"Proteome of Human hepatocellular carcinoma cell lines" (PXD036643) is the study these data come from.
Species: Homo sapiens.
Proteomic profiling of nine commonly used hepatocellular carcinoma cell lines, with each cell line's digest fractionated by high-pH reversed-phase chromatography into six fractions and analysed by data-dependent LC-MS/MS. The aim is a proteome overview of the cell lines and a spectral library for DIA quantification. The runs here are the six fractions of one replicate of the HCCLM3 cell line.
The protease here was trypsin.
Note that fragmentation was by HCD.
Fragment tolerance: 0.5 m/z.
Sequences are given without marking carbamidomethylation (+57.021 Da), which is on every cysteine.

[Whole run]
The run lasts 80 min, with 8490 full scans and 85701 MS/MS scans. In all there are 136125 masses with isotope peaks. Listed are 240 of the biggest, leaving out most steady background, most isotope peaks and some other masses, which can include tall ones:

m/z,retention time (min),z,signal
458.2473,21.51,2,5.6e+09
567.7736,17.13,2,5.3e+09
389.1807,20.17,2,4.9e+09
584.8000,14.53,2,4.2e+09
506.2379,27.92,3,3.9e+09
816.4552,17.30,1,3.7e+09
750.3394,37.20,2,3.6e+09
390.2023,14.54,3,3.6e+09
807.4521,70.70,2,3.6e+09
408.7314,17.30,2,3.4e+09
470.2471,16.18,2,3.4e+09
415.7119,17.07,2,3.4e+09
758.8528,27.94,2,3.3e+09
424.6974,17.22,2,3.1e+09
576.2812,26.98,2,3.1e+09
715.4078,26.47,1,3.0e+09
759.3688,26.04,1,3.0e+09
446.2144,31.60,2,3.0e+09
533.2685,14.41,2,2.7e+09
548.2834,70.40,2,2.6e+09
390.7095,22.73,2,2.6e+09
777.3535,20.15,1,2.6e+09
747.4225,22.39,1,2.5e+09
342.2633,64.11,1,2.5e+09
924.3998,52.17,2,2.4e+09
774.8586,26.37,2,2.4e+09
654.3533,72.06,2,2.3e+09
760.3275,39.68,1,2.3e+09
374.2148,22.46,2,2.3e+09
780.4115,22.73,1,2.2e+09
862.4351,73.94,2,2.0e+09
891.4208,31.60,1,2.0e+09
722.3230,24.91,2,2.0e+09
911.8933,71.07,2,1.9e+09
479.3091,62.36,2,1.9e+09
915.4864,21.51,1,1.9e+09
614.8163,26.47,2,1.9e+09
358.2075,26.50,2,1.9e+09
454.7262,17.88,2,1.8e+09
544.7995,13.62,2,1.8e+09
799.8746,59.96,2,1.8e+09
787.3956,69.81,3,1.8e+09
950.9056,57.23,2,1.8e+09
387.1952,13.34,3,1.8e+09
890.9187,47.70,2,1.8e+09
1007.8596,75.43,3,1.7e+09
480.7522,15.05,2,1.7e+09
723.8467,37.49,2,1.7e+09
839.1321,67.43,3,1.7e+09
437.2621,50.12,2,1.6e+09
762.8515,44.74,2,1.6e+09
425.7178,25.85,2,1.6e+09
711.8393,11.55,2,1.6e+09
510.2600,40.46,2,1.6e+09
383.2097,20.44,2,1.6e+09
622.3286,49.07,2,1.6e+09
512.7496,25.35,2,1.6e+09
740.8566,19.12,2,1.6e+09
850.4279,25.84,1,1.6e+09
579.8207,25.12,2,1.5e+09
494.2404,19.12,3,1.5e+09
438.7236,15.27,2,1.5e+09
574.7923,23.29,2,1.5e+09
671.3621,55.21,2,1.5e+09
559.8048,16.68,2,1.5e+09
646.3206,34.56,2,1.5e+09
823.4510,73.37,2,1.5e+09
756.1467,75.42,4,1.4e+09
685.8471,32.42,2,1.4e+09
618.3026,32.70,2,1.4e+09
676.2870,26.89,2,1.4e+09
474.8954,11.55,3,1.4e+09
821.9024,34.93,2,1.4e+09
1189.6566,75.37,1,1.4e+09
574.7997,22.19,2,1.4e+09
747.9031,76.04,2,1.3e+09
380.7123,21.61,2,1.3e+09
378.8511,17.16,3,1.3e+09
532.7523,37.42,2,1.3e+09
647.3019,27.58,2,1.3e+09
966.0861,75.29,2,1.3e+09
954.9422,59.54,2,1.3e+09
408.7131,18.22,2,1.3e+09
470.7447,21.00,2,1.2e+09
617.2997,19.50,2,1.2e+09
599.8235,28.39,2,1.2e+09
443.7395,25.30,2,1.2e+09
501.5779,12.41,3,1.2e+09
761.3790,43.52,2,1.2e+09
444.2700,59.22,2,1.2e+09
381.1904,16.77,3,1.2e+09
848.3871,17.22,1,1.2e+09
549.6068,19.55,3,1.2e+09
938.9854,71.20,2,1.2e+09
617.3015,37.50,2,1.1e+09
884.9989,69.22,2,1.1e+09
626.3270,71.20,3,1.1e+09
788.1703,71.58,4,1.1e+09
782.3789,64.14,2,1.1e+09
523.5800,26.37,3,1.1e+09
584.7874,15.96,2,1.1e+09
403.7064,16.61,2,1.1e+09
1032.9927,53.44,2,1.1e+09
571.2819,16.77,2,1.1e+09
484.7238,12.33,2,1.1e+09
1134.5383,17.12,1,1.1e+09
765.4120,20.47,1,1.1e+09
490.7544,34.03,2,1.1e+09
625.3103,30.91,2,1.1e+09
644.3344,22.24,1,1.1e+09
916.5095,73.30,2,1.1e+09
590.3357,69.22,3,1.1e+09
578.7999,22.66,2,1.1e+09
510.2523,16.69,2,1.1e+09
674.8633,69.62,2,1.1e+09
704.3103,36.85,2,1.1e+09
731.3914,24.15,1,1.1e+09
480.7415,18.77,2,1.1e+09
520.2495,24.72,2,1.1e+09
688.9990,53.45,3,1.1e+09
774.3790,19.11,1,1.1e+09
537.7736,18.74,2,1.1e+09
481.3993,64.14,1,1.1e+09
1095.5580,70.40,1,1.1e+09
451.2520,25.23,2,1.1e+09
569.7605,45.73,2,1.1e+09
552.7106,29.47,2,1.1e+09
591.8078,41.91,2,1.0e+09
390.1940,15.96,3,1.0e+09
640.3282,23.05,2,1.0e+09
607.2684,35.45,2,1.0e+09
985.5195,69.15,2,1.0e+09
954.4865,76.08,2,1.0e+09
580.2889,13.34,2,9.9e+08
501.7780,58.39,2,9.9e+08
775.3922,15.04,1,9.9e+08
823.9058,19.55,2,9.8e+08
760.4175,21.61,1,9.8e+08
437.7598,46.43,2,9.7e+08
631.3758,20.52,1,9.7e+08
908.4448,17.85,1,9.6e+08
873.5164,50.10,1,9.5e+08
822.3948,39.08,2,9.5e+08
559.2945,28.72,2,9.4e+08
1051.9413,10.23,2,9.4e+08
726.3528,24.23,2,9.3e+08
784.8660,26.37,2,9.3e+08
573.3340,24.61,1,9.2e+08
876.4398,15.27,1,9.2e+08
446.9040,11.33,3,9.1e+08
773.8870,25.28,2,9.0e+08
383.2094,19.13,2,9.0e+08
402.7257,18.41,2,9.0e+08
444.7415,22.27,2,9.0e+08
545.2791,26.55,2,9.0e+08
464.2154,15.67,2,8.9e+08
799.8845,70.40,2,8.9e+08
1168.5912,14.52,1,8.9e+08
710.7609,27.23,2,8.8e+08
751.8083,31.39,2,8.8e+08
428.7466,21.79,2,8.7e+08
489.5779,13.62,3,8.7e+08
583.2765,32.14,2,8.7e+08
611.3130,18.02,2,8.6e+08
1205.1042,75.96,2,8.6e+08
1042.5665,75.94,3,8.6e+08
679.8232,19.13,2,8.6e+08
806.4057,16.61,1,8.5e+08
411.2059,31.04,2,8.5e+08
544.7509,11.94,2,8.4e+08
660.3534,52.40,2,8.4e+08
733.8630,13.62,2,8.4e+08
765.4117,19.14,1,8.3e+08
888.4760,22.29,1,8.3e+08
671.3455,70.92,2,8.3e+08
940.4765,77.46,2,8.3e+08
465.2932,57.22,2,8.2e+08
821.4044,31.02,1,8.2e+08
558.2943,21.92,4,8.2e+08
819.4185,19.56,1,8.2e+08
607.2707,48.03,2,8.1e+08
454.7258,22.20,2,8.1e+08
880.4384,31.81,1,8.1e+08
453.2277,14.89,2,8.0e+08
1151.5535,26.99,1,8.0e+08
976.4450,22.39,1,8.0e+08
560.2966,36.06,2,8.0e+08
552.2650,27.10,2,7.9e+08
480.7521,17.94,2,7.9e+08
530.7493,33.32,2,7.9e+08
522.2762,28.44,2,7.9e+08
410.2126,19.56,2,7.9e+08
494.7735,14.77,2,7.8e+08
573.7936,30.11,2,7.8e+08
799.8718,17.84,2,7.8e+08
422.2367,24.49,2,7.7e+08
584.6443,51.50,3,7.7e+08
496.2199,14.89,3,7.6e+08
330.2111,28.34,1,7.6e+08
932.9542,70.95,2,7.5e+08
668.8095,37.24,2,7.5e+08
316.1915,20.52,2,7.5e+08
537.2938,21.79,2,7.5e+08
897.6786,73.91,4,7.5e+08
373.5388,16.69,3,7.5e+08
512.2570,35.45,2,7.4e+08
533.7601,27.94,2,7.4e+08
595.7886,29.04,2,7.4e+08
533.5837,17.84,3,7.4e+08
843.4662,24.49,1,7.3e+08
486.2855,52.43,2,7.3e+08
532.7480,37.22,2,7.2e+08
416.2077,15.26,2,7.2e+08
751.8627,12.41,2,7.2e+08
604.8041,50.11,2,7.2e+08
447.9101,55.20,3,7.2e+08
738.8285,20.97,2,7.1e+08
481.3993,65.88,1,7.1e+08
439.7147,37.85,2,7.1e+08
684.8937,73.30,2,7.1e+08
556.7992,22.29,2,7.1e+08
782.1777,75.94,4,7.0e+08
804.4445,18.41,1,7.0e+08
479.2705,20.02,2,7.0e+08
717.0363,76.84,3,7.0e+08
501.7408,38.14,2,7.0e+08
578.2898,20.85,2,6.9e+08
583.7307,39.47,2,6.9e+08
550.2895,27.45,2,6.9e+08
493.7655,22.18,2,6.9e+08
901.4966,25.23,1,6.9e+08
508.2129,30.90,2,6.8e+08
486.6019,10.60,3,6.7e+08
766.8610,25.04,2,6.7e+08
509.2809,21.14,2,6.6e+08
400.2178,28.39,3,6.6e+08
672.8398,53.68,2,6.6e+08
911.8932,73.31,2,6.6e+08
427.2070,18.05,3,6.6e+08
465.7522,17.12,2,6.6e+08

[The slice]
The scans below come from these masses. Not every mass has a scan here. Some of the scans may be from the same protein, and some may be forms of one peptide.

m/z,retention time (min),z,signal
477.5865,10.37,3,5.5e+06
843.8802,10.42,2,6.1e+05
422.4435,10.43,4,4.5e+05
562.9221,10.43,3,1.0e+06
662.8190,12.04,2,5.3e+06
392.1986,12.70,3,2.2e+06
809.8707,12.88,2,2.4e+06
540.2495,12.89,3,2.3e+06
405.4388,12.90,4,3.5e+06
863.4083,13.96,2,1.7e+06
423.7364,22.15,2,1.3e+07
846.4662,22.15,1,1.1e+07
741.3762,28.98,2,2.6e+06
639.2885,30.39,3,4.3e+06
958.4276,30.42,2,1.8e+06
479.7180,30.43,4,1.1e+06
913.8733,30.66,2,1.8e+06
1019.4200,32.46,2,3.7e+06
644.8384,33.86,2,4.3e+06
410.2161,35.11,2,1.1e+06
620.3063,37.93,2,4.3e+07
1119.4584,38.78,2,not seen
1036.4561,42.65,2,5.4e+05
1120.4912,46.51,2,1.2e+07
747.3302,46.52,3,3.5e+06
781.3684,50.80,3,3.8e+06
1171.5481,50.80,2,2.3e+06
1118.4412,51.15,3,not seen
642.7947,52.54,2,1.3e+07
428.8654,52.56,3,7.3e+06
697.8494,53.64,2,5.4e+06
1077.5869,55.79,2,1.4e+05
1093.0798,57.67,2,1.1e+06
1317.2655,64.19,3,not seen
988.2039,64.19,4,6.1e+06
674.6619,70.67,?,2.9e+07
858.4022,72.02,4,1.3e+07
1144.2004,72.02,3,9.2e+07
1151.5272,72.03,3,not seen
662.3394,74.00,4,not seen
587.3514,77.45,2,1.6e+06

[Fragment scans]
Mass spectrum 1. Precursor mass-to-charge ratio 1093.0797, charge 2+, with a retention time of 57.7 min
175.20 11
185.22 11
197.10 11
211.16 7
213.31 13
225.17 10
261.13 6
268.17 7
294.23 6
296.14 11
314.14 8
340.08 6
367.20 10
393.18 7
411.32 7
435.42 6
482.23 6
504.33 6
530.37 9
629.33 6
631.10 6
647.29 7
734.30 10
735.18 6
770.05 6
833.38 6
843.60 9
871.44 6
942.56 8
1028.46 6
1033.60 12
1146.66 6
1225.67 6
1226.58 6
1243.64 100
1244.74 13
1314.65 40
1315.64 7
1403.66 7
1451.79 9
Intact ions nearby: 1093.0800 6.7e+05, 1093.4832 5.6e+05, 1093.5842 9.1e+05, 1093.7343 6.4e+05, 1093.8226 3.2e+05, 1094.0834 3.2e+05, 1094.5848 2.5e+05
Plausible peptides:
1. VLTAFDSHAPLTVVSSSGQIR, 99%
Marked peaks: 175.20 [y(1)] | 185.22 [a(2)] | 213.31 [b(2)] | 296.14 [b(3)-H2O] | 314.14 [b(3)] | 367.20 [b(4)-H2O] | 504.33 [a(5)] | 734.30 [y(7) or b(7)] | 833.38 [y(8)] | 871.44 [b(8)] | 942.56 [b(9)] | 1033.60 [y(10)] | 1146.66 [y(11)] | 1243.64 [y(12)] | 1244.74 [y(12) M+1] | 1314.65 [y(13)] | 1315.64 [y(13) M+1] | 1451.79 [y(14) or b(14)]

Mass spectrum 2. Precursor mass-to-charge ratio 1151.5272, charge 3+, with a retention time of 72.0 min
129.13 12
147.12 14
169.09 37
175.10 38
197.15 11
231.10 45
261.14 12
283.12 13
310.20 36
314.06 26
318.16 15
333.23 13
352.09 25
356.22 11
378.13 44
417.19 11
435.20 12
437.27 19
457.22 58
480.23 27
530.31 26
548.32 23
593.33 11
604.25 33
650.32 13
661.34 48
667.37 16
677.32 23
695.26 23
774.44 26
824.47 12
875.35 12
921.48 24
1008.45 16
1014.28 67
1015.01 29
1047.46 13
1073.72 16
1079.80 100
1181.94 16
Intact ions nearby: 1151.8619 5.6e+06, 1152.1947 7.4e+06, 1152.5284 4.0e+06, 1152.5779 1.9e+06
Plausible peptides:
1. TDPVPEEGEDVAATISATETLSEEEQEELRR with a sodium ion in place of a proton (+21.982 Da) (unlocalised), 40%
Marked peaks: 175.10 [y(1)] | 314.06 [b(3)] | 480.23 [y(7)++] | 661.34 [b(6)] | 824.47 [y(13)++] | 1014.28 [y(27)+++] | 1047.46 [y(28)+++] | 1079.80 [y(29)+++] | 1181.94 [y(21)++]

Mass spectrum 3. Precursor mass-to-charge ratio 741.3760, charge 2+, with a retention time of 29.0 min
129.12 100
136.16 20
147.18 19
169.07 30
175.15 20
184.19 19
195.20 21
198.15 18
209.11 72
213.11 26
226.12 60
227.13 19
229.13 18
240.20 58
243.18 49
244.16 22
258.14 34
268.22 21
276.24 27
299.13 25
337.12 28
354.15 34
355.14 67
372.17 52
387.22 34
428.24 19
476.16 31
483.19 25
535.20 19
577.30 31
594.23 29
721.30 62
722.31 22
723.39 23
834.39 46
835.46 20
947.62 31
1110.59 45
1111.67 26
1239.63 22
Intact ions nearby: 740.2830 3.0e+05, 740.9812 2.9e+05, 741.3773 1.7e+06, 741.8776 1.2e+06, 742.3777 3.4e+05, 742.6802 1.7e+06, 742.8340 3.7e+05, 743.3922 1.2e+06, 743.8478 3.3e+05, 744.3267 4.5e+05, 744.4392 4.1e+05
Plausible peptides:
1. NKEYLLGSTAEEK, 99%
Marked peaks: 129.12 [y(1)-H2O] | 136.16 [immonium Y] | 147.18 [y(1)] | 226.12 [b(2)-NH3] | 243.18 [b(2)] | 258.14 [y(2)-H2O] | 276.24 [y(2)] | 354.15 [b(3)-H2O] | 355.14 [b(3)-NH3] | 372.17 [b(3)] | 387.22 [y(3)-H2O] | 476.16 [y(4)] | 535.20 [b(4)] | 577.30 [y(5)] | 721.30 [y(7)] | 722.31 [y(7) M+1] | 834.39 [y(8)] | 835.46 [y(8) M+1] | 947.62 [y(9)] | 1110.59 [y(10)] | 1111.67 [y(10) M+1] | 1239.63 [y(11)]

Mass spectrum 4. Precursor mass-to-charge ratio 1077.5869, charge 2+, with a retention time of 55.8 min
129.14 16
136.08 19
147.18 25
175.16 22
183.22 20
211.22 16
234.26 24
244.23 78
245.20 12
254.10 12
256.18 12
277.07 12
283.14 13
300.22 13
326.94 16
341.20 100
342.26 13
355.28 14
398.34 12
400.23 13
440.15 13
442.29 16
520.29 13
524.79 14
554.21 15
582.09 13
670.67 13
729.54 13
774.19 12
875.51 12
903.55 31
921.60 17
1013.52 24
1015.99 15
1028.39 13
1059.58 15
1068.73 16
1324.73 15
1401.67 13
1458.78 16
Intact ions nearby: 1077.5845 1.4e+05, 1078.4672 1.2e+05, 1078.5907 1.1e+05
Plausible peptides:
1. RPPTPAPWPSSGLGTPLTPPK, 90%
Marked peaks: 129.14 [a(1) or y(1)-H2O] | 147.18 [y(1)] | 244.23 [y(2)] | 254.10 [b(2)] | 341.20 [y(3)] | 442.29 [y(4)] | 875.51 [a(8)] | 903.55 [b(8)] | 1059.58 [a(10)] | 1068.73 [precursor-H2O++] | 1401.67 [b(14)]

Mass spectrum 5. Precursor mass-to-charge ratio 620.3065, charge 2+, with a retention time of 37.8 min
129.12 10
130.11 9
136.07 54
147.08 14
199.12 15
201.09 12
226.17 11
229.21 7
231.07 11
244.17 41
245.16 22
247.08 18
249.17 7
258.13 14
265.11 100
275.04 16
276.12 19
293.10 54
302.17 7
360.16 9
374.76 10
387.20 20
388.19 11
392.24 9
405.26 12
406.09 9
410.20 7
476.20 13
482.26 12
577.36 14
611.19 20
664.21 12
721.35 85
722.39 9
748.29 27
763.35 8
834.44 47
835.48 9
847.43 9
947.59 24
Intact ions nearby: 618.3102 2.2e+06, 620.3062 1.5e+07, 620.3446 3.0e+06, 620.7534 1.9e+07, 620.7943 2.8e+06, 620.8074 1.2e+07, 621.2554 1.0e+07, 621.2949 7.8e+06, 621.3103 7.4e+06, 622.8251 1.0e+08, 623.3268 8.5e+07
Compared with scan 3, the neutral mass is about 242.14 Da lighter. The peaks in common include scan 3's y(1), y(2), y(4), y(5), y(7), y(8) and y(9). Shifted by that mass: scan 3's b(4) to 293.10 (b(2) here).
Plausible peptides:
1. EYLLGSTAEEK, 99%
Marked peaks: 129.12 [y(1)-H2O] | 136.07 [immonium Y] | 147.08 [y(1)] | 258.13 [y(2)-H2O] | 265.11 [a(2)] | 275.04 [b(2)-H2O] | 276.12 [y(2)] | 293.10 [b(2)] | 387.20 [y(3)-H2O] | 405.26 [y(3)] | 476.20 [y(4)] | 577.36 [y(5)] | 611.19 [precursor-H2O++] | 664.21 [y(6)] | 721.35 [y(7)] | 722.39 [y(7) M+1] | 834.44 [y(8)] | 947.59 [y(9)]

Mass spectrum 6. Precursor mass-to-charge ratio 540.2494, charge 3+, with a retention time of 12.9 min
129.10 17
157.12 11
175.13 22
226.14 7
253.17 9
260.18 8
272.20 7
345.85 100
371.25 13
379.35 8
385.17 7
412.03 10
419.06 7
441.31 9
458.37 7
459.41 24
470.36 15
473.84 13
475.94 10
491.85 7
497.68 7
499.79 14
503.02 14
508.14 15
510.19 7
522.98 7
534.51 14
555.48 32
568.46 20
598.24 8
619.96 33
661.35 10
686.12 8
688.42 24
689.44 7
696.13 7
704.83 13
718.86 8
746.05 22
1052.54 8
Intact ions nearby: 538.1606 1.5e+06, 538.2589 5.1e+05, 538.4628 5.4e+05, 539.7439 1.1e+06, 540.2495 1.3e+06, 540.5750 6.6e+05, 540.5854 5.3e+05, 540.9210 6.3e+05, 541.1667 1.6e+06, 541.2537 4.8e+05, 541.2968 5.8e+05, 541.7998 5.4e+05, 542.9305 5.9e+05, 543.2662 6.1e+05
Plausible peptides:
1. KDHEGSCDYRPVR, 99%
Marked peaks: 157.12 [y(1)-H2O] | 175.13 [y(1)] | 226.14 [b(2)-H2O] | 272.20 [b(7)+++] | 345.85 [y(5)++] | 371.25 [y(3)] | 459.41 [y(11)+++] | 497.68 [y(12)+++] | 510.19 [b(4)] | 534.51 [precursor-H2O+++] | 555.48 [y(9)++] | 619.96 [y(10)++] | 688.42 [y(11)++] | 746.05 [y(12)++] | 1052.54 [y(8)]

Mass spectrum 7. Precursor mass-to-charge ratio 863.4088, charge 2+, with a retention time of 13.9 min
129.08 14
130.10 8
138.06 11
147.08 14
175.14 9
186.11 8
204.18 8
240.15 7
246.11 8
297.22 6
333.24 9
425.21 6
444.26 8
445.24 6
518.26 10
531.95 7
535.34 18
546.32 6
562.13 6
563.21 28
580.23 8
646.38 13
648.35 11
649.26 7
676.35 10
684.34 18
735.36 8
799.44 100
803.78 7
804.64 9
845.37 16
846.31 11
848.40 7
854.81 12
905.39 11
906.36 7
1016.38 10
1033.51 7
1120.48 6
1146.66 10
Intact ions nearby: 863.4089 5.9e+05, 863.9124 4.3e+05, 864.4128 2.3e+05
Plausible peptides:
1. QEANHLQGSDGQQSVK, 99%
Marked peaks: 129.08 [y(1)-H2O] | 147.08 [y(1)] | 240.15 [b(2)-H2O] | 246.11 [y(2)] | 333.24 [y(3)] | 425.21 [b(4)-H2O] | 444.26 [y(4)-NH3] | 562.13 [b(5)-H2O] | 563.21 [b(5)-NH3] | 580.23 [b(5)] | 646.38 [y(6)] | 676.35 [b(6)-NH3] | 735.36 [y(14)++] | 799.44 [y(15)++] | 848.40 [y(8)] | 905.39 [y(9)] | 906.36 [y(9) M+1] | 1016.38 [y(10)-NH3] | 1033.51 [y(10)] | 1120.48 [b(11)-NH3] | 1146.66 [y(11)]

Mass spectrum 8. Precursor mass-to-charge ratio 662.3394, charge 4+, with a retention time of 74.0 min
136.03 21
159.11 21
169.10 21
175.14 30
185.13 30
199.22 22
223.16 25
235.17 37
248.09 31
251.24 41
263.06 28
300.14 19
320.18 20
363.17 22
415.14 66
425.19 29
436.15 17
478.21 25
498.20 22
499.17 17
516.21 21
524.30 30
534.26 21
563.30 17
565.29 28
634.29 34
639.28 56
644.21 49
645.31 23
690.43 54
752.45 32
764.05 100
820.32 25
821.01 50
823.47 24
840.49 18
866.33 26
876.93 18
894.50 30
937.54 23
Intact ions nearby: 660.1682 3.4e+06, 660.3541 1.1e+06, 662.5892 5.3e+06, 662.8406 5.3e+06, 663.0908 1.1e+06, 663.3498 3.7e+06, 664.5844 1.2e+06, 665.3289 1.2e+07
Plausible peptides:
1. HLAGYEQQDAHEFLIAALDVLHR, 99%
Marked peaks: 136.03 [immonium Y] | 175.14 [y(1)] | 223.16 [a(2)] | 251.24 [b(2)] | 320.18 [y(5)++] | 425.19 [y(3)] | 524.30 [y(4)] | 634.29 [y(11)++] | 639.28 [y(5)] | 690.43 [b(12)++] | 752.45 [y(6)] | 764.05 [b(13)++] | 820.32 [b(14)++] | 823.47 [y(7)] | 876.93 [b(15)++] | 894.50 [y(8)]

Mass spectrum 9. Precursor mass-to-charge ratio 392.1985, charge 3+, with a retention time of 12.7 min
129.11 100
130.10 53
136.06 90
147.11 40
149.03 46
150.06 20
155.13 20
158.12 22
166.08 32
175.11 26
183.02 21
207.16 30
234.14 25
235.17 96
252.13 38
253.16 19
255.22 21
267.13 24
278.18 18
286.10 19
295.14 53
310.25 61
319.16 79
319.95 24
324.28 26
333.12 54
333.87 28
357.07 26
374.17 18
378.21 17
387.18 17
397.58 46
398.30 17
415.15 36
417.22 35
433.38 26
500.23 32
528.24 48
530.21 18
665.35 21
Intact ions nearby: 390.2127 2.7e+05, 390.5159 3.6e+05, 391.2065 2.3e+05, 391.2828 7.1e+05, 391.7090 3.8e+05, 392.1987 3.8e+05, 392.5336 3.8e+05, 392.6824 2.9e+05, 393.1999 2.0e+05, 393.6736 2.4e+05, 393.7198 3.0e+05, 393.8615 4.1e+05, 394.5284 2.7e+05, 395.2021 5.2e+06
Plausible peptides:
1. ERELHEAYK, 98%
Marked peaks: 129.11 [y(1)-H2O] | 136.06 [immonium Y] | 147.11 [y(1)] | 286.10 [b(2)] | 310.25 [y(2)] | 324.28 [y(5)++ or b(5)-H2O++] | 333.12 [b(5)++] | 387.18 [a(3)] | 397.58 [b(6)++] | 415.15 [b(3)] | 433.38 [b(7)++] | 528.24 [b(4)] | 665.35 [b(5)]

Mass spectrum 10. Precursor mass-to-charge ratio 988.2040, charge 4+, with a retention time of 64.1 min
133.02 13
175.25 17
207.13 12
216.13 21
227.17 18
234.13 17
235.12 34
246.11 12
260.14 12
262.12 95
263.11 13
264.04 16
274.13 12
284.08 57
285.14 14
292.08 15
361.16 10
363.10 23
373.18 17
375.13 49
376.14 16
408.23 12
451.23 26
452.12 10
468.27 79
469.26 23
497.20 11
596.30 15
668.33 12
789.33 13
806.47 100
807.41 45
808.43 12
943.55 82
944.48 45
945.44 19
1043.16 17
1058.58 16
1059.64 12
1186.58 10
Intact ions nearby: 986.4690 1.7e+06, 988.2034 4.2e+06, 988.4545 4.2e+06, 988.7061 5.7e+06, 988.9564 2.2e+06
Plausible peptides:
1. TCLVCMASFCQEHLQPHFDSPAFQDHPLQPPVR, 90%
Marked peaks: 175.25 [y(1)] | 234.13 [a(2)] | 235.12 [y(4)++] | 262.12 [b(2)] | 274.13 [y(2)] | 375.13 [b(3)] | 376.14 [b(3) M+1] | 451.23 [y(4)-NH3] | 452.12 [y(4)-NH3 M+1] | 468.27 [y(4)] | 469.26 [y(4) M+1] | 596.30 [y(5)] | 806.47 [y(7)] | 807.41 [y(7) M+1] | 943.55 [y(8)] | 944.48 [y(8) M+1] | 1043.16 [y(18)++] | 1058.58 [y(9)] | 1059.64 [y(9) M+1] | 1186.58 [y(10)]

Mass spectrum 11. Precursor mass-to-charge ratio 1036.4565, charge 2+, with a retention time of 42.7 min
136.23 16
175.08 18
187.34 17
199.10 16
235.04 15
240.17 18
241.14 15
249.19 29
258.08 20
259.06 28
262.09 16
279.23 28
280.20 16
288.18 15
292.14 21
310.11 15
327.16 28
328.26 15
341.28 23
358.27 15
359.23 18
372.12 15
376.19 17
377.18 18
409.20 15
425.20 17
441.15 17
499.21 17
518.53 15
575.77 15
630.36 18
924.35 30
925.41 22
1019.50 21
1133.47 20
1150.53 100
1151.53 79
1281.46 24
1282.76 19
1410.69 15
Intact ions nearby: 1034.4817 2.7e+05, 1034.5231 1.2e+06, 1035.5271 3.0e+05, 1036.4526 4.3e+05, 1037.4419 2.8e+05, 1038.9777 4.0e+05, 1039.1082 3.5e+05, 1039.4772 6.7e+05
Plausible peptides: unassigned

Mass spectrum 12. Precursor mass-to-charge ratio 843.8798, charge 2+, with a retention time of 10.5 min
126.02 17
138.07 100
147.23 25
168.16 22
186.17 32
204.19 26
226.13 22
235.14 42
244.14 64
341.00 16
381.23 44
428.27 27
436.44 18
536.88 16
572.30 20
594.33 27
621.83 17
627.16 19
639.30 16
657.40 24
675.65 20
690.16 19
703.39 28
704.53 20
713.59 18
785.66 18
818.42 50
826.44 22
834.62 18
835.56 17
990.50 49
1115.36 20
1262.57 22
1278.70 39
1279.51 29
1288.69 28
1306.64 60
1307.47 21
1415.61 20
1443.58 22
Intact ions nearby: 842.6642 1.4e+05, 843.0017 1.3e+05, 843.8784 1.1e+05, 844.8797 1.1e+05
Plausible peptides:
1. RASEQMDGDNTTHPK, 99%
Marked peaks: 147.23 [y(1)] | 226.13 [y(2)-H2O] | 244.14 [y(2)] | 381.23 [y(3)] | 572.30 [b(5)] | 703.39 [b(6)] | 818.42 [b(7)] | 990.50 [b(9)] | 1306.64 [b(12)] | 1307.47 [b(12) M+1] | 1415.61 [a(13)] | 1443.58 [b(13)]

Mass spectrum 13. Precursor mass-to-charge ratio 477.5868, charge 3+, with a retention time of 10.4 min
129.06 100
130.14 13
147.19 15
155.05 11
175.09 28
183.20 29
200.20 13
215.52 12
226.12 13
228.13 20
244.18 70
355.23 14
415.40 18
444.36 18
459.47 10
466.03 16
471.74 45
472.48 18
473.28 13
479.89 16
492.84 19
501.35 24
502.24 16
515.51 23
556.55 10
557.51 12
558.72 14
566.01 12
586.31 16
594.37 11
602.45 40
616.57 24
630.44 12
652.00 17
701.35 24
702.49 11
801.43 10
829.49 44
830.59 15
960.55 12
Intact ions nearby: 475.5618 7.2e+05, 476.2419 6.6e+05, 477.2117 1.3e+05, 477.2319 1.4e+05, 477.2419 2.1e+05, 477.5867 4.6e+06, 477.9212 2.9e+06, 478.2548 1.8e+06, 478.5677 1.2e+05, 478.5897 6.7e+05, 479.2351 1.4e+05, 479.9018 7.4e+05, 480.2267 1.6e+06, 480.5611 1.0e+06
Plausible peptides:
1. KVSSAEGAAKEEPK, 99%
Marked peaks: 129.06 [y(1)-H2O] | 147.19 [y(1)] | 200.20 [a(2)] | 226.12 [y(2)-H2O] | 228.13 [b(2)] | 244.18 [y(2)] | 355.23 [y(3)-H2O] | 415.40 [y(8)++] | 471.74 [precursor-H2O+++] | 479.89 [y(9)++] | 502.24 [y(4)] | 515.51 [y(10)++] | 558.72 [y(11)++] | 594.37 [b(12)++] | 602.45 [y(12)++] | 630.44 [y(5)] | 652.00 [y(13)++] | 701.35 [y(6)] | 702.49 [y(6) M+1] | 801.43 [b(9)] | 829.49 [y(8)] | 830.59 [y(8) M+1]

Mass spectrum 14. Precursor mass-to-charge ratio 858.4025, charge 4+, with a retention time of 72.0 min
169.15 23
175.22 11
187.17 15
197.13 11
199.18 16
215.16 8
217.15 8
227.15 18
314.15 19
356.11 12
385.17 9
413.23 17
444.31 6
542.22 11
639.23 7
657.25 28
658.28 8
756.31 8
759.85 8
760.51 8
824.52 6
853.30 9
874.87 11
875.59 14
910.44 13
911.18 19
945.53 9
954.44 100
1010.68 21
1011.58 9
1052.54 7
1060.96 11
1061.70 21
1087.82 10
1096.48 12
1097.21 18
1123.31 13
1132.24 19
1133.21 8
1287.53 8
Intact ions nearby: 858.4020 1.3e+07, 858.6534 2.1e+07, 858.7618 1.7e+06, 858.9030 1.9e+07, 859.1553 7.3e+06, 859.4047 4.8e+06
Plausible peptides:
1. TDPVPEEGEDVAATISATETLSEEEQEELRR, 99%
Marked peaks: 175.22 [y(1)] | 199.18 [b(2)-H2O] | 217.15 [b(2)] | 314.15 [b(3)] | 385.17 [a(4) or b(7)++] | 413.23 [b(4)] | 444.31 [y(3)] | 639.23 [b(6)] | 759.85 [y(12)++] | 824.52 [y(13)++] | 874.87 [y(14)++] | 910.44 [y(15)++] | 954.44 [b(9)] | 1010.68 [y(17)++] | 1060.96 [y(18)++] | 1096.48 [y(19)++] | 1123.31 [y(20)-H2O++] | 1132.24 [y(20)++] | 1287.53 [y(10)-NH3]

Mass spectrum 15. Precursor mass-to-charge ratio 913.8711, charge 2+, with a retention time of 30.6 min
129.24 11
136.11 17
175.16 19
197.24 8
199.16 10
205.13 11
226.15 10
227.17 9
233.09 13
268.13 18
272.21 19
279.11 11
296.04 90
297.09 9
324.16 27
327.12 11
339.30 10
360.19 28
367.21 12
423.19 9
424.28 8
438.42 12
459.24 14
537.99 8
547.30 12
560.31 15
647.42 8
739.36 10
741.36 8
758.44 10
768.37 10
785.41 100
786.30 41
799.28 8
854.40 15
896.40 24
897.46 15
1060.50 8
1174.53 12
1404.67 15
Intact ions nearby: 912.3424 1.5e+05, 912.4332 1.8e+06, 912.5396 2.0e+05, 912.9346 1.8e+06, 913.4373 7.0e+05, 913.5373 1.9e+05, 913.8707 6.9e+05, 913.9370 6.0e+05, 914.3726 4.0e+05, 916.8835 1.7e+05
Plausible peptides:
1. CYVDDNCDPQTVANR, 99%
Marked peaks: 136.11 [immonium Y] | 175.16 [y(1)] | 272.21 [y(2)-NH3] | 296.04 [a(2)] | 324.16 [b(2)] | 360.19 [y(3)] | 423.19 [b(3)] | 459.24 [y(4)] | 560.31 [y(5)] | 739.36 [a(6)] | 768.37 [y(7)-NH3] | 785.41 [y(7)] | 786.30 [y(7) M+1] | 1060.50 [y(9)] | 1174.53 [y(10)] | 1404.67 [y(12)]

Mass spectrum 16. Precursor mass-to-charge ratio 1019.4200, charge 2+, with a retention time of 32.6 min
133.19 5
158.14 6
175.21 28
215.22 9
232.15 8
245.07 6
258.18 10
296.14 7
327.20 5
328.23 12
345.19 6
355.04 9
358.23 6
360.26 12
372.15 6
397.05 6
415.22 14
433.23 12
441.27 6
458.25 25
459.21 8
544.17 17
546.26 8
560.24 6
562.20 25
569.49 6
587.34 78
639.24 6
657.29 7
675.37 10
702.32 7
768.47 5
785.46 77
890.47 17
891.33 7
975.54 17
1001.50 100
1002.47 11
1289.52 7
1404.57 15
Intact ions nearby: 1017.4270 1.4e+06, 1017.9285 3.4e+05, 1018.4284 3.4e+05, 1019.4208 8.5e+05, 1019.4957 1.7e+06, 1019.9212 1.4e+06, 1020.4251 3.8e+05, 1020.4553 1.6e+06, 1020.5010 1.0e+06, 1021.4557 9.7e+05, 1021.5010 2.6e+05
Compared with scan 15, this peptide measures about 211.10 Da heavier. Shared peaks include scan 15's y(1), y(3), y(5), y(7) and y(12).
Plausible peptides:
1. NPCYVDDNCDPQTVANR, 99%
Marked peaks: 158.14 [y(1)-NH3] | 175.21 [y(1)] | 355.04 [b(3)-NH3] | 360.26 [y(3)] | 372.15 [b(3)] | 441.27 [y(4)-H2O] | 560.24 [y(5)] | 768.47 [y(7)-NH3] | 785.46 [y(7)] | 1289.52 [y(11)] | 1404.57 [y(12)]

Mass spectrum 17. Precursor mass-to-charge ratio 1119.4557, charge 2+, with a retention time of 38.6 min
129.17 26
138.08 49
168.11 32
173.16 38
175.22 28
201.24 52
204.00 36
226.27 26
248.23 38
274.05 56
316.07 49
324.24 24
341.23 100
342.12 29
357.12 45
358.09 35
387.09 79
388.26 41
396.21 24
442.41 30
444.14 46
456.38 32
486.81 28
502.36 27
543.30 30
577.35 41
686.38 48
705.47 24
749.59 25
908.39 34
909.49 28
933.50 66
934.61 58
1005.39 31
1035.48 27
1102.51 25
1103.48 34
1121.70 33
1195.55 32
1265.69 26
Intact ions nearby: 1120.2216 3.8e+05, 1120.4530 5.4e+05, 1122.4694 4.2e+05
Plausible peptides:
1. AEADDPQDMACTPSGDSLETK, 90%
Marked peaks: 129.17 [y(1)-H2O] | 173.16 [a(2)] | 201.24 [b(2)] | 248.23 [y(2)] | 387.09 [b(4)] | 502.36 [b(5)] | 577.35 [y(5)] | 749.59 [y(7)] | 933.50 [y(9)] | 1265.69 [y(12)]

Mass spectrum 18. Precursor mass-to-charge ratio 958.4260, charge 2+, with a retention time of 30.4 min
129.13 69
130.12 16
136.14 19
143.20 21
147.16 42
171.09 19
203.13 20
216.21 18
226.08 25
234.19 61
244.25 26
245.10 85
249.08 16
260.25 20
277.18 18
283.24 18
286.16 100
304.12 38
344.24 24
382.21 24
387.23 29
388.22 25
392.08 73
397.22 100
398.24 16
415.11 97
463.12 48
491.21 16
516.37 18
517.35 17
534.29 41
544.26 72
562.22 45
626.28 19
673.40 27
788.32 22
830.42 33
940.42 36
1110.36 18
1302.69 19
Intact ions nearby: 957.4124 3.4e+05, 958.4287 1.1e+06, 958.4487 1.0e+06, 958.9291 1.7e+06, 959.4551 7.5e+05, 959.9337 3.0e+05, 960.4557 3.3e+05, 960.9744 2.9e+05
Plausible peptides:
1. SDTFYDHEDTTTDKLK, 90%
Marked peaks: 129.13 [y(1)-H2O] | 136.14 [immonium Y] | 147.16 [y(1)] | 203.13 [b(2)] | 260.25 [y(2)] | 286.16 [b(3)-H2O] | 304.12 [b(3)] | 1110.36 [b(9)] | 1302.69 [y(11)]

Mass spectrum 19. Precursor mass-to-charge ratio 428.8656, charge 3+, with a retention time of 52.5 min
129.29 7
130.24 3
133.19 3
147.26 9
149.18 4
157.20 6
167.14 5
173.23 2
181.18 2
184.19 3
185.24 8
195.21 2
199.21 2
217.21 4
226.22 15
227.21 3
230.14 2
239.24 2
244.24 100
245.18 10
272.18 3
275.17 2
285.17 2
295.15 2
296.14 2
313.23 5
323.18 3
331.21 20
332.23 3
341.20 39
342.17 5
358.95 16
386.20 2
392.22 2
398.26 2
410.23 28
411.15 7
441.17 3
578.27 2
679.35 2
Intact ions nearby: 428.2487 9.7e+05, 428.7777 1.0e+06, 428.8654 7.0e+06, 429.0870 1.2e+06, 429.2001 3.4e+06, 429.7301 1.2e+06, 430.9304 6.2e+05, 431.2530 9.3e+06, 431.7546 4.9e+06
Plausible peptides:
1. CNMSLTHFFK, 90%
Marked peaks: 147.26 [y(1)] | 331.21 [y(5)-H2O++] | 441.17 [y(3)] | 679.35 [y(5)]

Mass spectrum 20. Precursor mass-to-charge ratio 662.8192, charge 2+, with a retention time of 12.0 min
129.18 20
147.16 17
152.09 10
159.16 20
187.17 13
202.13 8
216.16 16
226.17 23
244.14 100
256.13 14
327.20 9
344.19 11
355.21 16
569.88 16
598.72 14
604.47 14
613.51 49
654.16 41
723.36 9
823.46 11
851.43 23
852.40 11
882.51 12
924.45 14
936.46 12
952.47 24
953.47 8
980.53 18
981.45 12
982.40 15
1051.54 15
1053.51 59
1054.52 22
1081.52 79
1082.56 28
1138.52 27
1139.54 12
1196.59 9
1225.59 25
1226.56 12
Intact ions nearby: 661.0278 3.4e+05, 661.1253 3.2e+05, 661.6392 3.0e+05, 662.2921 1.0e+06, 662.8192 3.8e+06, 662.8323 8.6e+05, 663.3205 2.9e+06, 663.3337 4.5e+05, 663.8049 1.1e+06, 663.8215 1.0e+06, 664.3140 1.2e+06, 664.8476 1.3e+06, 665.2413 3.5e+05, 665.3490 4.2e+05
Against scan 13, the neutral mass is about 106.11 Da lighter. Recurring here: that scan's y(1) and y(2). Shifted by that mass: scan 13's y(8) to 723.36 (y(6) here).
Plausible peptides:
1. VSSAEGAAKEEPK and a sodium ion in place of a proton (+21.982 Da), position not fixed by the fragments, 90%
Marked peaks: 129.18 [y(1)-H2O] | 147.16 [y(1)] | 159.16 [a(2)] | 187.17 [b(2)] | 226.17 [y(2)-H2O] | 244.14 [y(2)] | 256.13 [b(3)-H2O] | 327.20 [b(4)-H2O] | 355.21 [y(3)-H2O] | 569.88 [y(11)++] | 604.47 [y(12)-H2O++] | 613.51 [y(12)++] | 654.16 [precursor-H2O++] | 723.36 [y(6)] | 851.43 [y(8)] | 852.40 [y(8) M+1] | 924.45 [a(10)] | 952.47 [b(10)] | 953.47 [b(10) M+1] | 980.53 [y(9)] | 981.45 [y(9) M+1] | 1051.54 [y(10)] | 1053.51 [a(11)] | 1081.52 [b(11)] | 1082.56 [b(11) M+1] | 1138.52 [y(11)] | 1139.54 [y(11) M+1] | 1225.59 [y(12)] | 1226.56 [y(12) M+1]

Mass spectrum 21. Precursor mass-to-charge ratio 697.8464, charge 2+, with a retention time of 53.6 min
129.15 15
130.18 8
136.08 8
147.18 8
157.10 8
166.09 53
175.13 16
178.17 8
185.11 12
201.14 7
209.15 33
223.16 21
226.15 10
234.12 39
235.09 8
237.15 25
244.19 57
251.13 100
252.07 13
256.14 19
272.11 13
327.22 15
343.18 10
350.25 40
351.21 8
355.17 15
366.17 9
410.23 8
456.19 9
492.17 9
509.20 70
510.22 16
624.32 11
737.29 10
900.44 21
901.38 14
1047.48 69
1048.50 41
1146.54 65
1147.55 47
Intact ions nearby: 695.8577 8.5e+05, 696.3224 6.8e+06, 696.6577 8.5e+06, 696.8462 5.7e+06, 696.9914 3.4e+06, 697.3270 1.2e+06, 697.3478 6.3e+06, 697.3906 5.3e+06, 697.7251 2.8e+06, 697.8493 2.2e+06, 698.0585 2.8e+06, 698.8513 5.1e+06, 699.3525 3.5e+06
Plausible peptides: unidentified

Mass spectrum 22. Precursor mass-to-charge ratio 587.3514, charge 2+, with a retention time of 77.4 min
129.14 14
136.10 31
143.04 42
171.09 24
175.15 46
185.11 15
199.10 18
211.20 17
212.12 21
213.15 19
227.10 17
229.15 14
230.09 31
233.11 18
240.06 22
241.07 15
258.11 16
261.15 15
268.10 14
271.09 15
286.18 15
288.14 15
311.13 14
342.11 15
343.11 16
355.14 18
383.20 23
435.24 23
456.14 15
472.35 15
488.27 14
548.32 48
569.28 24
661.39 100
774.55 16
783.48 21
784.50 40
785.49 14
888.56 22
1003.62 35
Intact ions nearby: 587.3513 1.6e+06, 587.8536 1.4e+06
Plausible peptides:
1. GLDNIILFLR, 99%
Marked peaks: 143.04 [a(2)] | 171.09 [b(2)] | 175.15 [y(1)] | 258.11 [a(3)] | 268.10 [b(3)-H2O] | 271.09 [y(2)-NH3] | 286.18 [b(3)] | 288.14 [y(2)] | 383.20 [b(4)-NH3] | 435.24 [y(3)] | 548.32 [y(4)] | 661.39 [y(5)] | 774.55 [y(6)] | 888.56 [y(7)] | 1003.62 [y(8)]

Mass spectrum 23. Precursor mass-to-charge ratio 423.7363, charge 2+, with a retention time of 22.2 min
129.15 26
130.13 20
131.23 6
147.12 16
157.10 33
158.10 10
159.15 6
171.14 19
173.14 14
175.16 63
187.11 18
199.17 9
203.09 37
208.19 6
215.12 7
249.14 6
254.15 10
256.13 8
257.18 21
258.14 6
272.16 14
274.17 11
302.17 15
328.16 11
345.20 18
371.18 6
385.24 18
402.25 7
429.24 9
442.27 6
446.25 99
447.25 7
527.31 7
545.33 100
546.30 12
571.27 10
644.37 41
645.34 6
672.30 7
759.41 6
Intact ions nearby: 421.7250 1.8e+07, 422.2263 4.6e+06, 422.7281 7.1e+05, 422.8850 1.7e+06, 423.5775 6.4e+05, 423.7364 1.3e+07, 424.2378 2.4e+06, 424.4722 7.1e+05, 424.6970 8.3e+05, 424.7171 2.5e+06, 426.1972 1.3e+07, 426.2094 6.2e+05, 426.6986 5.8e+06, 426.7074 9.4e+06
Plausible peptides:
1. SDVVTAVR, 99%
Marked peaks: 157.10 [y(1)-H2O] | 175.16 [y(1) or a(2)] | 203.09 [b(2)] | 256.13 [y(2)-H2O] | 257.18 [y(2)-NH3] | 274.17 [y(2) or a(3)] | 302.17 [b(3)] | 328.16 [y(3)-NH3] | 345.20 [y(3)] | 371.18 [y(7)-H2O++] | 429.24 [y(4)-NH3] | 446.25 [y(4)] | 447.25 [y(4) M+1] | 527.31 [y(5)-H2O] | 545.33 [y(5)] | 546.30 [y(5) M+1] | 644.37 [y(6)] | 645.34 [y(6) M+1] | 672.30 [b(7)] | 759.41 [y(7)]

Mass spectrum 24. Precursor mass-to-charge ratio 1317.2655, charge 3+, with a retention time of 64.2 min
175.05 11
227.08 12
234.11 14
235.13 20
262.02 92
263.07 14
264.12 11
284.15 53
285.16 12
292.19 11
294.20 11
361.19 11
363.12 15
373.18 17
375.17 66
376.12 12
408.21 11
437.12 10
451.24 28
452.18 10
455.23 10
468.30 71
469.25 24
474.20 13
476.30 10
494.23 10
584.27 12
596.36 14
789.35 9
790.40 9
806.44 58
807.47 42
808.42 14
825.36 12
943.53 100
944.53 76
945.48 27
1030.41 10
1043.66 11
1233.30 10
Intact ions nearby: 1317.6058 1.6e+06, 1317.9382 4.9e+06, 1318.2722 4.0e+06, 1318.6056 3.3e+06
The same neutral mass as scan 10, in a different charge state and at about the same time. The peaks in common include scan 10's b(2), b(3), y(1), y(4), y(5), y(7) and y(8).
Plausible peptides:
1. TCLVCMASFCQEHLQPHFDSPAFQDHPLQPPVR, 90%
Marked peaks: 175.05 [y(1)] | 234.11 [a(2)] | 262.02 [b(2)] | 375.17 [b(3)] | 376.12 [b(3) M+1] | 451.24 [y(4)-NH3] | 452.18 [y(4)-NH3 M+1] | 468.30 [y(4)] | 469.25 [y(4) M+1] | 474.20 [b(4)] | 596.36 [y(5)] | 789.35 [y(7)-NH3] | 806.44 [y(7)] | 943.53 [y(8)] | 944.53 [y(8) M+1]

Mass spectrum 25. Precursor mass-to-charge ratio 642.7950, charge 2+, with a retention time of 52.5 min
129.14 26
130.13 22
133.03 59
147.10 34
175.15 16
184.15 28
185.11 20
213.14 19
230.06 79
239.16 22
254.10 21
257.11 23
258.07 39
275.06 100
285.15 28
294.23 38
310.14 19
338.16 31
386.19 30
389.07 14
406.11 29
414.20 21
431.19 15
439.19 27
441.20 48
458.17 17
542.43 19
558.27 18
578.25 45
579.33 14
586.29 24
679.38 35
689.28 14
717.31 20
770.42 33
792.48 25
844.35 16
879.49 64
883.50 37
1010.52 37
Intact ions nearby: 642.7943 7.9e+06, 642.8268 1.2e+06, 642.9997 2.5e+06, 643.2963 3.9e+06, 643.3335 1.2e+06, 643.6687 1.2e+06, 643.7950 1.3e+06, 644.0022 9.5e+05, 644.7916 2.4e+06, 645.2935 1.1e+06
The same neutral mass as scan 19, at another charge and at about the same time. The peaks in common include scan 19's y(1), y(3) and y(5).
Plausible peptides:
1. CNMSLTHFFK, 99%
Marked peaks: 129.14 [y(1)-H2O] | 133.03 [a(1)] | 147.10 [y(1)] | 257.11 [b(2)-H2O] | 258.07 [b(2)-NH3] | 275.06 [b(2)] | 294.23 [y(2)] | 389.07 [b(3)-NH3] | 406.11 [b(3)] | 431.19 [y(7)-H2O++] | 441.20 [y(3)] | 578.25 [y(4)] | 579.33 [y(4) M+1] | 679.38 [y(5)] | 689.28 [b(6)-H2O] | 792.48 [y(6)] | 844.35 [b(7)] | 879.49 [y(7)] | 1010.52 [y(8)]

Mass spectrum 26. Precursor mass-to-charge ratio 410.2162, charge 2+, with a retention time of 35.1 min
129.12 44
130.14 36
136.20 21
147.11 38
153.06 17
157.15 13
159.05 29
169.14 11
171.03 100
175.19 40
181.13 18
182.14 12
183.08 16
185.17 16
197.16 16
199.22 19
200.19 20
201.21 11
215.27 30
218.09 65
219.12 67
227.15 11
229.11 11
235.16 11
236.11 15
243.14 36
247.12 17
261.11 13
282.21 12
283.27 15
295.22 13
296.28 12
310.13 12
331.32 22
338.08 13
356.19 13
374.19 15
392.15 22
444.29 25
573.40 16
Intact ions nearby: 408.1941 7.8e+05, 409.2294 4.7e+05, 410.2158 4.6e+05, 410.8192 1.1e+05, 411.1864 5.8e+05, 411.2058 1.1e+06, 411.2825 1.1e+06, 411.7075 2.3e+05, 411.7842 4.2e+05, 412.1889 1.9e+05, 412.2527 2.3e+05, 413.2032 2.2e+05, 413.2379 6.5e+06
Plausible peptides:
1. DMEIIAK, 99%
Marked peaks: 129.12 [y(1)-H2O] | 147.11 [y(1)] | 200.19 [y(2)-H2O] | 218.09 [y(2)] | 219.12 [a(2)] | 229.11 [b(2)-H2O] | 247.12 [b(2)] | 331.32 [y(3)] | 444.29 [y(4)] | 573.40 [y(5)]

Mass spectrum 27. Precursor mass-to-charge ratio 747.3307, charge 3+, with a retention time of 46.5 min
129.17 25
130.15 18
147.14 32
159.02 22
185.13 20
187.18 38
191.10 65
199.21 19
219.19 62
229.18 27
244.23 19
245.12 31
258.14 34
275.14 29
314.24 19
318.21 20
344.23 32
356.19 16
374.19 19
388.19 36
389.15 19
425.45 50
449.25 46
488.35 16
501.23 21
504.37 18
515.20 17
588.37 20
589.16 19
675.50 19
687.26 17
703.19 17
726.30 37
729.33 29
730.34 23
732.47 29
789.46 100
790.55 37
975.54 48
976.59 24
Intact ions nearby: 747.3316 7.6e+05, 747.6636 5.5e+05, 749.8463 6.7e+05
Plausible peptides:
1. AFVEDSEDEDGAGEGGSSLLQK, 99%
Marked peaks: 129.17 [y(1)-H2O] | 147.14 [y(1)] | 191.10 [a(2)] | 219.19 [b(2)] | 275.14 [y(2)] | 318.21 [b(3)] | 388.19 [y(3)] | 488.35 [y(10)++] | 501.23 [y(4)] | 588.37 [y(5)] | 675.50 [y(6)] | 726.30 [b(14)++] | 732.47 [y(7)] | 789.46 [y(8)] | 790.55 [y(8) M+1] | 975.54 [y(10)] | 976.59 [y(10) M+1]

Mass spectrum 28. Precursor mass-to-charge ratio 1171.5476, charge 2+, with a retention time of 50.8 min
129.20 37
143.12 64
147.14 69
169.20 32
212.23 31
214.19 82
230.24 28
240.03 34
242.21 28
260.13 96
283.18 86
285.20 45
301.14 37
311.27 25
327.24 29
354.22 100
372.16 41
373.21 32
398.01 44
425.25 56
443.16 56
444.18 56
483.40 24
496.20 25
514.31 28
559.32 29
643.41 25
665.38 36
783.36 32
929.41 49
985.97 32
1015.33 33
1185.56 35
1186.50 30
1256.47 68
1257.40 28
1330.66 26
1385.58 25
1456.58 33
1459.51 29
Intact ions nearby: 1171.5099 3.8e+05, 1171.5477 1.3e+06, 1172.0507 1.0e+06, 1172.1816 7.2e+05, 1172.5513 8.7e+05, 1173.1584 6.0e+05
Plausible peptides:
1. AAAASAAEAGIATTGTEDSDDALLK plus a sodium ion in place of a proton (+21.982 Da), site not determined, 90%
Marked peaks: 129.20 [y(1)-H2O] | 143.12 [b(2)] | 147.14 [y(1)] | 214.19 [b(3)] | 242.21 [y(2)-H2O] | 260.13 [y(2)] | 285.20 [b(4)] | 354.22 [b(5)-H2O] | 372.16 [b(5)] | 425.25 [b(6)-H2O] | 443.16 [b(6)] | 496.20 [b(7)-H2O] | 514.31 [b(7)] | 559.32 [y(5)] | 643.41 [b(8)] | 985.97 [y(20)++] | 1185.56 [y(11)] | 1186.50 [y(11) M+1]

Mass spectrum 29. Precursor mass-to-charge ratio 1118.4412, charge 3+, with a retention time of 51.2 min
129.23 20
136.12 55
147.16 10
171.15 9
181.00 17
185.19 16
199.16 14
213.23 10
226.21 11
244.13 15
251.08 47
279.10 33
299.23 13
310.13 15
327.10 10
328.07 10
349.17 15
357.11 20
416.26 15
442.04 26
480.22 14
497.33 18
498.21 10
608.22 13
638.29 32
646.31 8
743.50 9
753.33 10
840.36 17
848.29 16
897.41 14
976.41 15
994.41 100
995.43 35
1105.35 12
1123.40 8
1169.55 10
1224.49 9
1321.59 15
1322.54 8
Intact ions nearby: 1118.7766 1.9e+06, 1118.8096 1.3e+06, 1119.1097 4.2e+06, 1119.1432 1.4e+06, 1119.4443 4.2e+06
Plausible peptides:
1. DYYYDTFKGDDYNEENPTEPGSDGTMSDK, 90%
Marked peaks: 136.12 [immonium Y] | 147.16 [y(1)] | 244.13 [y(2)-H2O] | 251.08 [a(2)] | 279.10 [b(2)] | 349.17 [y(3)] | 442.04 [b(3)] | 480.22 [y(4)] | 638.29 [y(6)] | 753.33 [y(7)] | 840.36 [y(8)] | 897.41 [y(9)] | 976.41 [y(10)-H2O] | 994.41 [y(10)] | 995.43 [y(10) M+1] | 1105.35 [y(11)-H2O] | 1123.40 [y(11)] | 1224.49 [y(12)] | 1321.59 [y(13)] | 1322.54 [y(13) M+1]

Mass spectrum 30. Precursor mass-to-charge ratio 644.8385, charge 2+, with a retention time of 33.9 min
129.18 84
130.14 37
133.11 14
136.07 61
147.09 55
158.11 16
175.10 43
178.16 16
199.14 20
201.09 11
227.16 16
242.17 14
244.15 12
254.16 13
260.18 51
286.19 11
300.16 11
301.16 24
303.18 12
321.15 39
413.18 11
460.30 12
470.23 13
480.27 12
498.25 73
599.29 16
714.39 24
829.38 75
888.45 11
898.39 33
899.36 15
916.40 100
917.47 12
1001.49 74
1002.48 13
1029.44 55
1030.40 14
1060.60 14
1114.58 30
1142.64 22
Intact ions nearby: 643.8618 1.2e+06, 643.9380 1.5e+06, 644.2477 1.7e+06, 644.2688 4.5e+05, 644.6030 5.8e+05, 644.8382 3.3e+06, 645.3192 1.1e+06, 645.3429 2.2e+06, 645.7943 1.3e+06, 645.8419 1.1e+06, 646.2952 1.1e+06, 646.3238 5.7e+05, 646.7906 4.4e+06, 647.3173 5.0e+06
Plausible peptides:
1. RELAEDDSILK, 99%
Marked peaks: 129.18 [a(1)] | 147.09 [y(1)] | 242.17 [y(2)-H2O] | 260.18 [y(2)] | 286.19 [b(2)] | 300.16 [b(5)++] | 460.30 [y(4)] | 470.23 [b(4)] | 599.29 [b(5)] | 714.39 [b(6)] | 829.38 [b(7)] | 898.39 [b(8)-H2O] | 916.40 [b(8)] | 917.47 [b(8) M+1] | 1029.44 [b(9)] | 1030.40 [b(9) M+1] | 1114.58 [y(10)-H2O or a(10)] | 1142.64 [b(10)]

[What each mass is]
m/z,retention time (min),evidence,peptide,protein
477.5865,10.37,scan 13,KVSSAEGAAKEEPK,HMGN1
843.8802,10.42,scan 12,RASEQMDGDNTTHPK,GPATCH8
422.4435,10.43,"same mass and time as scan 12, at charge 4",RASEQMDGDNTTHPK,GPATCH8
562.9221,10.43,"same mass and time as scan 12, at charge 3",RASEQMDGDNTTHPK,GPATCH8
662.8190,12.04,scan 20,VSSAEGAAKEEPK with a sodium ion in place of a proton (+21.982 Da); the site is not settled,HMGN1
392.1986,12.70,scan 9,ERELHEAYK,LIMCH1
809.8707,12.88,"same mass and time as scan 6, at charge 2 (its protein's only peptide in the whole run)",KDHEGSCDYRPVR,TRAF7 (rests on one peptide)
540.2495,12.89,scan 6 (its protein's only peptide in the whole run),KDHEGSCDYRPVR,TRAF7 (rests on one peptide)
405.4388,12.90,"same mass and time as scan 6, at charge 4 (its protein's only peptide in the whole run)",KDHEGSCDYRPVR,TRAF7 (rests on one peptide)
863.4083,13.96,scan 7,QEANHLQGSDGQQSVK,TRPS1
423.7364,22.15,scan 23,SDVVTAVR,OAT
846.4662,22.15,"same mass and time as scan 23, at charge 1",SDVVTAVR,OAT
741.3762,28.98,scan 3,NKEYLLGSTAEEK,EEF1E1
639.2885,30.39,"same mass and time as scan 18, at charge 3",SDTFYDHEDTTTDKLK,DAG1
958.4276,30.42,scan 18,SDTFYDHEDTTTDKLK,DAG1
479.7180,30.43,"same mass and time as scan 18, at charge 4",SDTFYDHEDTTTDKLK,DAG1
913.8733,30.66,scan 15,CYVDDNCDPQTVANR,ALDH3B1 (or a close relative)
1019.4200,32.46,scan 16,NPCYVDDNCDPQTVANR,ALDH3B1 (or a close relative)
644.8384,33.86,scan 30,RELAEDDSILK,ATP5ME
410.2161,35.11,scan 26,DMEIIAK,USP22
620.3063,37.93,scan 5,EYLLGSTAEEK,EEF1E1
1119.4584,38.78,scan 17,AEADDPQDMACTPSGDSLETK,TRPS1
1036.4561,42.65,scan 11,unknown,-
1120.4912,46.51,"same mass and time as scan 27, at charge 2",AFVEDSEDEDGAGEGGSSLLQK,KRI1
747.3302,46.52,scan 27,AFVEDSEDEDGAGEGGSSLLQK,KRI1
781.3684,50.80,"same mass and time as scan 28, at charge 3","AAAASAAEAGIATTGTEDSDDALLK and a sodium ion in place of a proton (+21.982 Da), position not fixed by the fragments",PIPSL (or a close relative)
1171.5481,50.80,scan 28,AAAASAAEAGIATTGTEDSDDALLK + a sodium ion in place of a proton (+21.982 Da) (site open),PIPSL (or a close relative)
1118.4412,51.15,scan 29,DYYYDTFKGDDYNEENPTEPGSDGTMSDK,APLP2
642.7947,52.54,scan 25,CNMSLTHFFK,PDE12
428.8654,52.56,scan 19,CNMSLTHFFK,PDE12
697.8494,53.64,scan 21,unknown,-
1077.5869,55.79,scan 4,RPPTPAPWPSSGLGTPLTPPK,SHKBP1
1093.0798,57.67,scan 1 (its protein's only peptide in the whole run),VLTAFDSHAPLTVVSSSGQIR,LRP12 (rests on one peptide)
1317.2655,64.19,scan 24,TCLVCMASFCQEHLQPHFDSPAFQDHPLQPPVR,TRIM25
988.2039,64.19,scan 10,TCLVCMASFCQEHLQPHFDSPAFQDHPLQPPVR,TRIM25
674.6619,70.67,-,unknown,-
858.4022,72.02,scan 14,TDPVPEEGEDVAATISATETLSEEEQEELRR,TPD52
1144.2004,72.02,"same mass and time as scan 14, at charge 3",TDPVPEEGEDVAATISATETLSEEEQEELRR,TPD52
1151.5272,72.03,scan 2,"TDPVPEEGEDVAATISATETLSEEEQEELRR and a sodium ion in place of a proton (+21.982 Da), position not fixed by the fragments (only a guess)","TPD52, if the peptide is right"
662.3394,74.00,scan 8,HLAGYEQQDAHEFLIAALDVLHR,USP22
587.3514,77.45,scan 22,GLDNIILFLR,LIMCH1

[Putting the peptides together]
- Scans 3 and 5: 2 peptides of Eukaryotic translation elongation factor 1 epsilon-1 (EEF1E1, O43324). These scans cover residues 56-68 of its 174 residues.
- Scans 7 and 17: 2 peptides of Zinc finger transcription factor Trps1 (TRPS1, Q9UHF7). These scans cover residues 131-151 and 646-661 of its 1281 residues.
- Scans 8 and 26: 2 peptides of Ubiquitin carboxyl-terminal hydrolase 22 (USP22, Q9UPT9). These scans cover residues 123-129 and 254-276 of its 525 residues.
- Scans 9 and 22: 2 peptides of LIM and calponin homology domains-containing protein 1 (LIMCH1, Q9UPQ0). These scans cover residues 78-87 and 423-431 of its 1083 residues.
- Scans 13 and 20: 2 peptides of Non-histone chromosomal protein HMG-14 (HMGN1, P05114). These scans cover residues 5-18 of its 100 residues.
- Scans 15 and 16: 2 peptides of Aldehyde dehydrogenase family 3 member B1 (ALDH3B1, P43353). These scans cover residues 215-231 of its 468 residues. Each could also come from a close relative.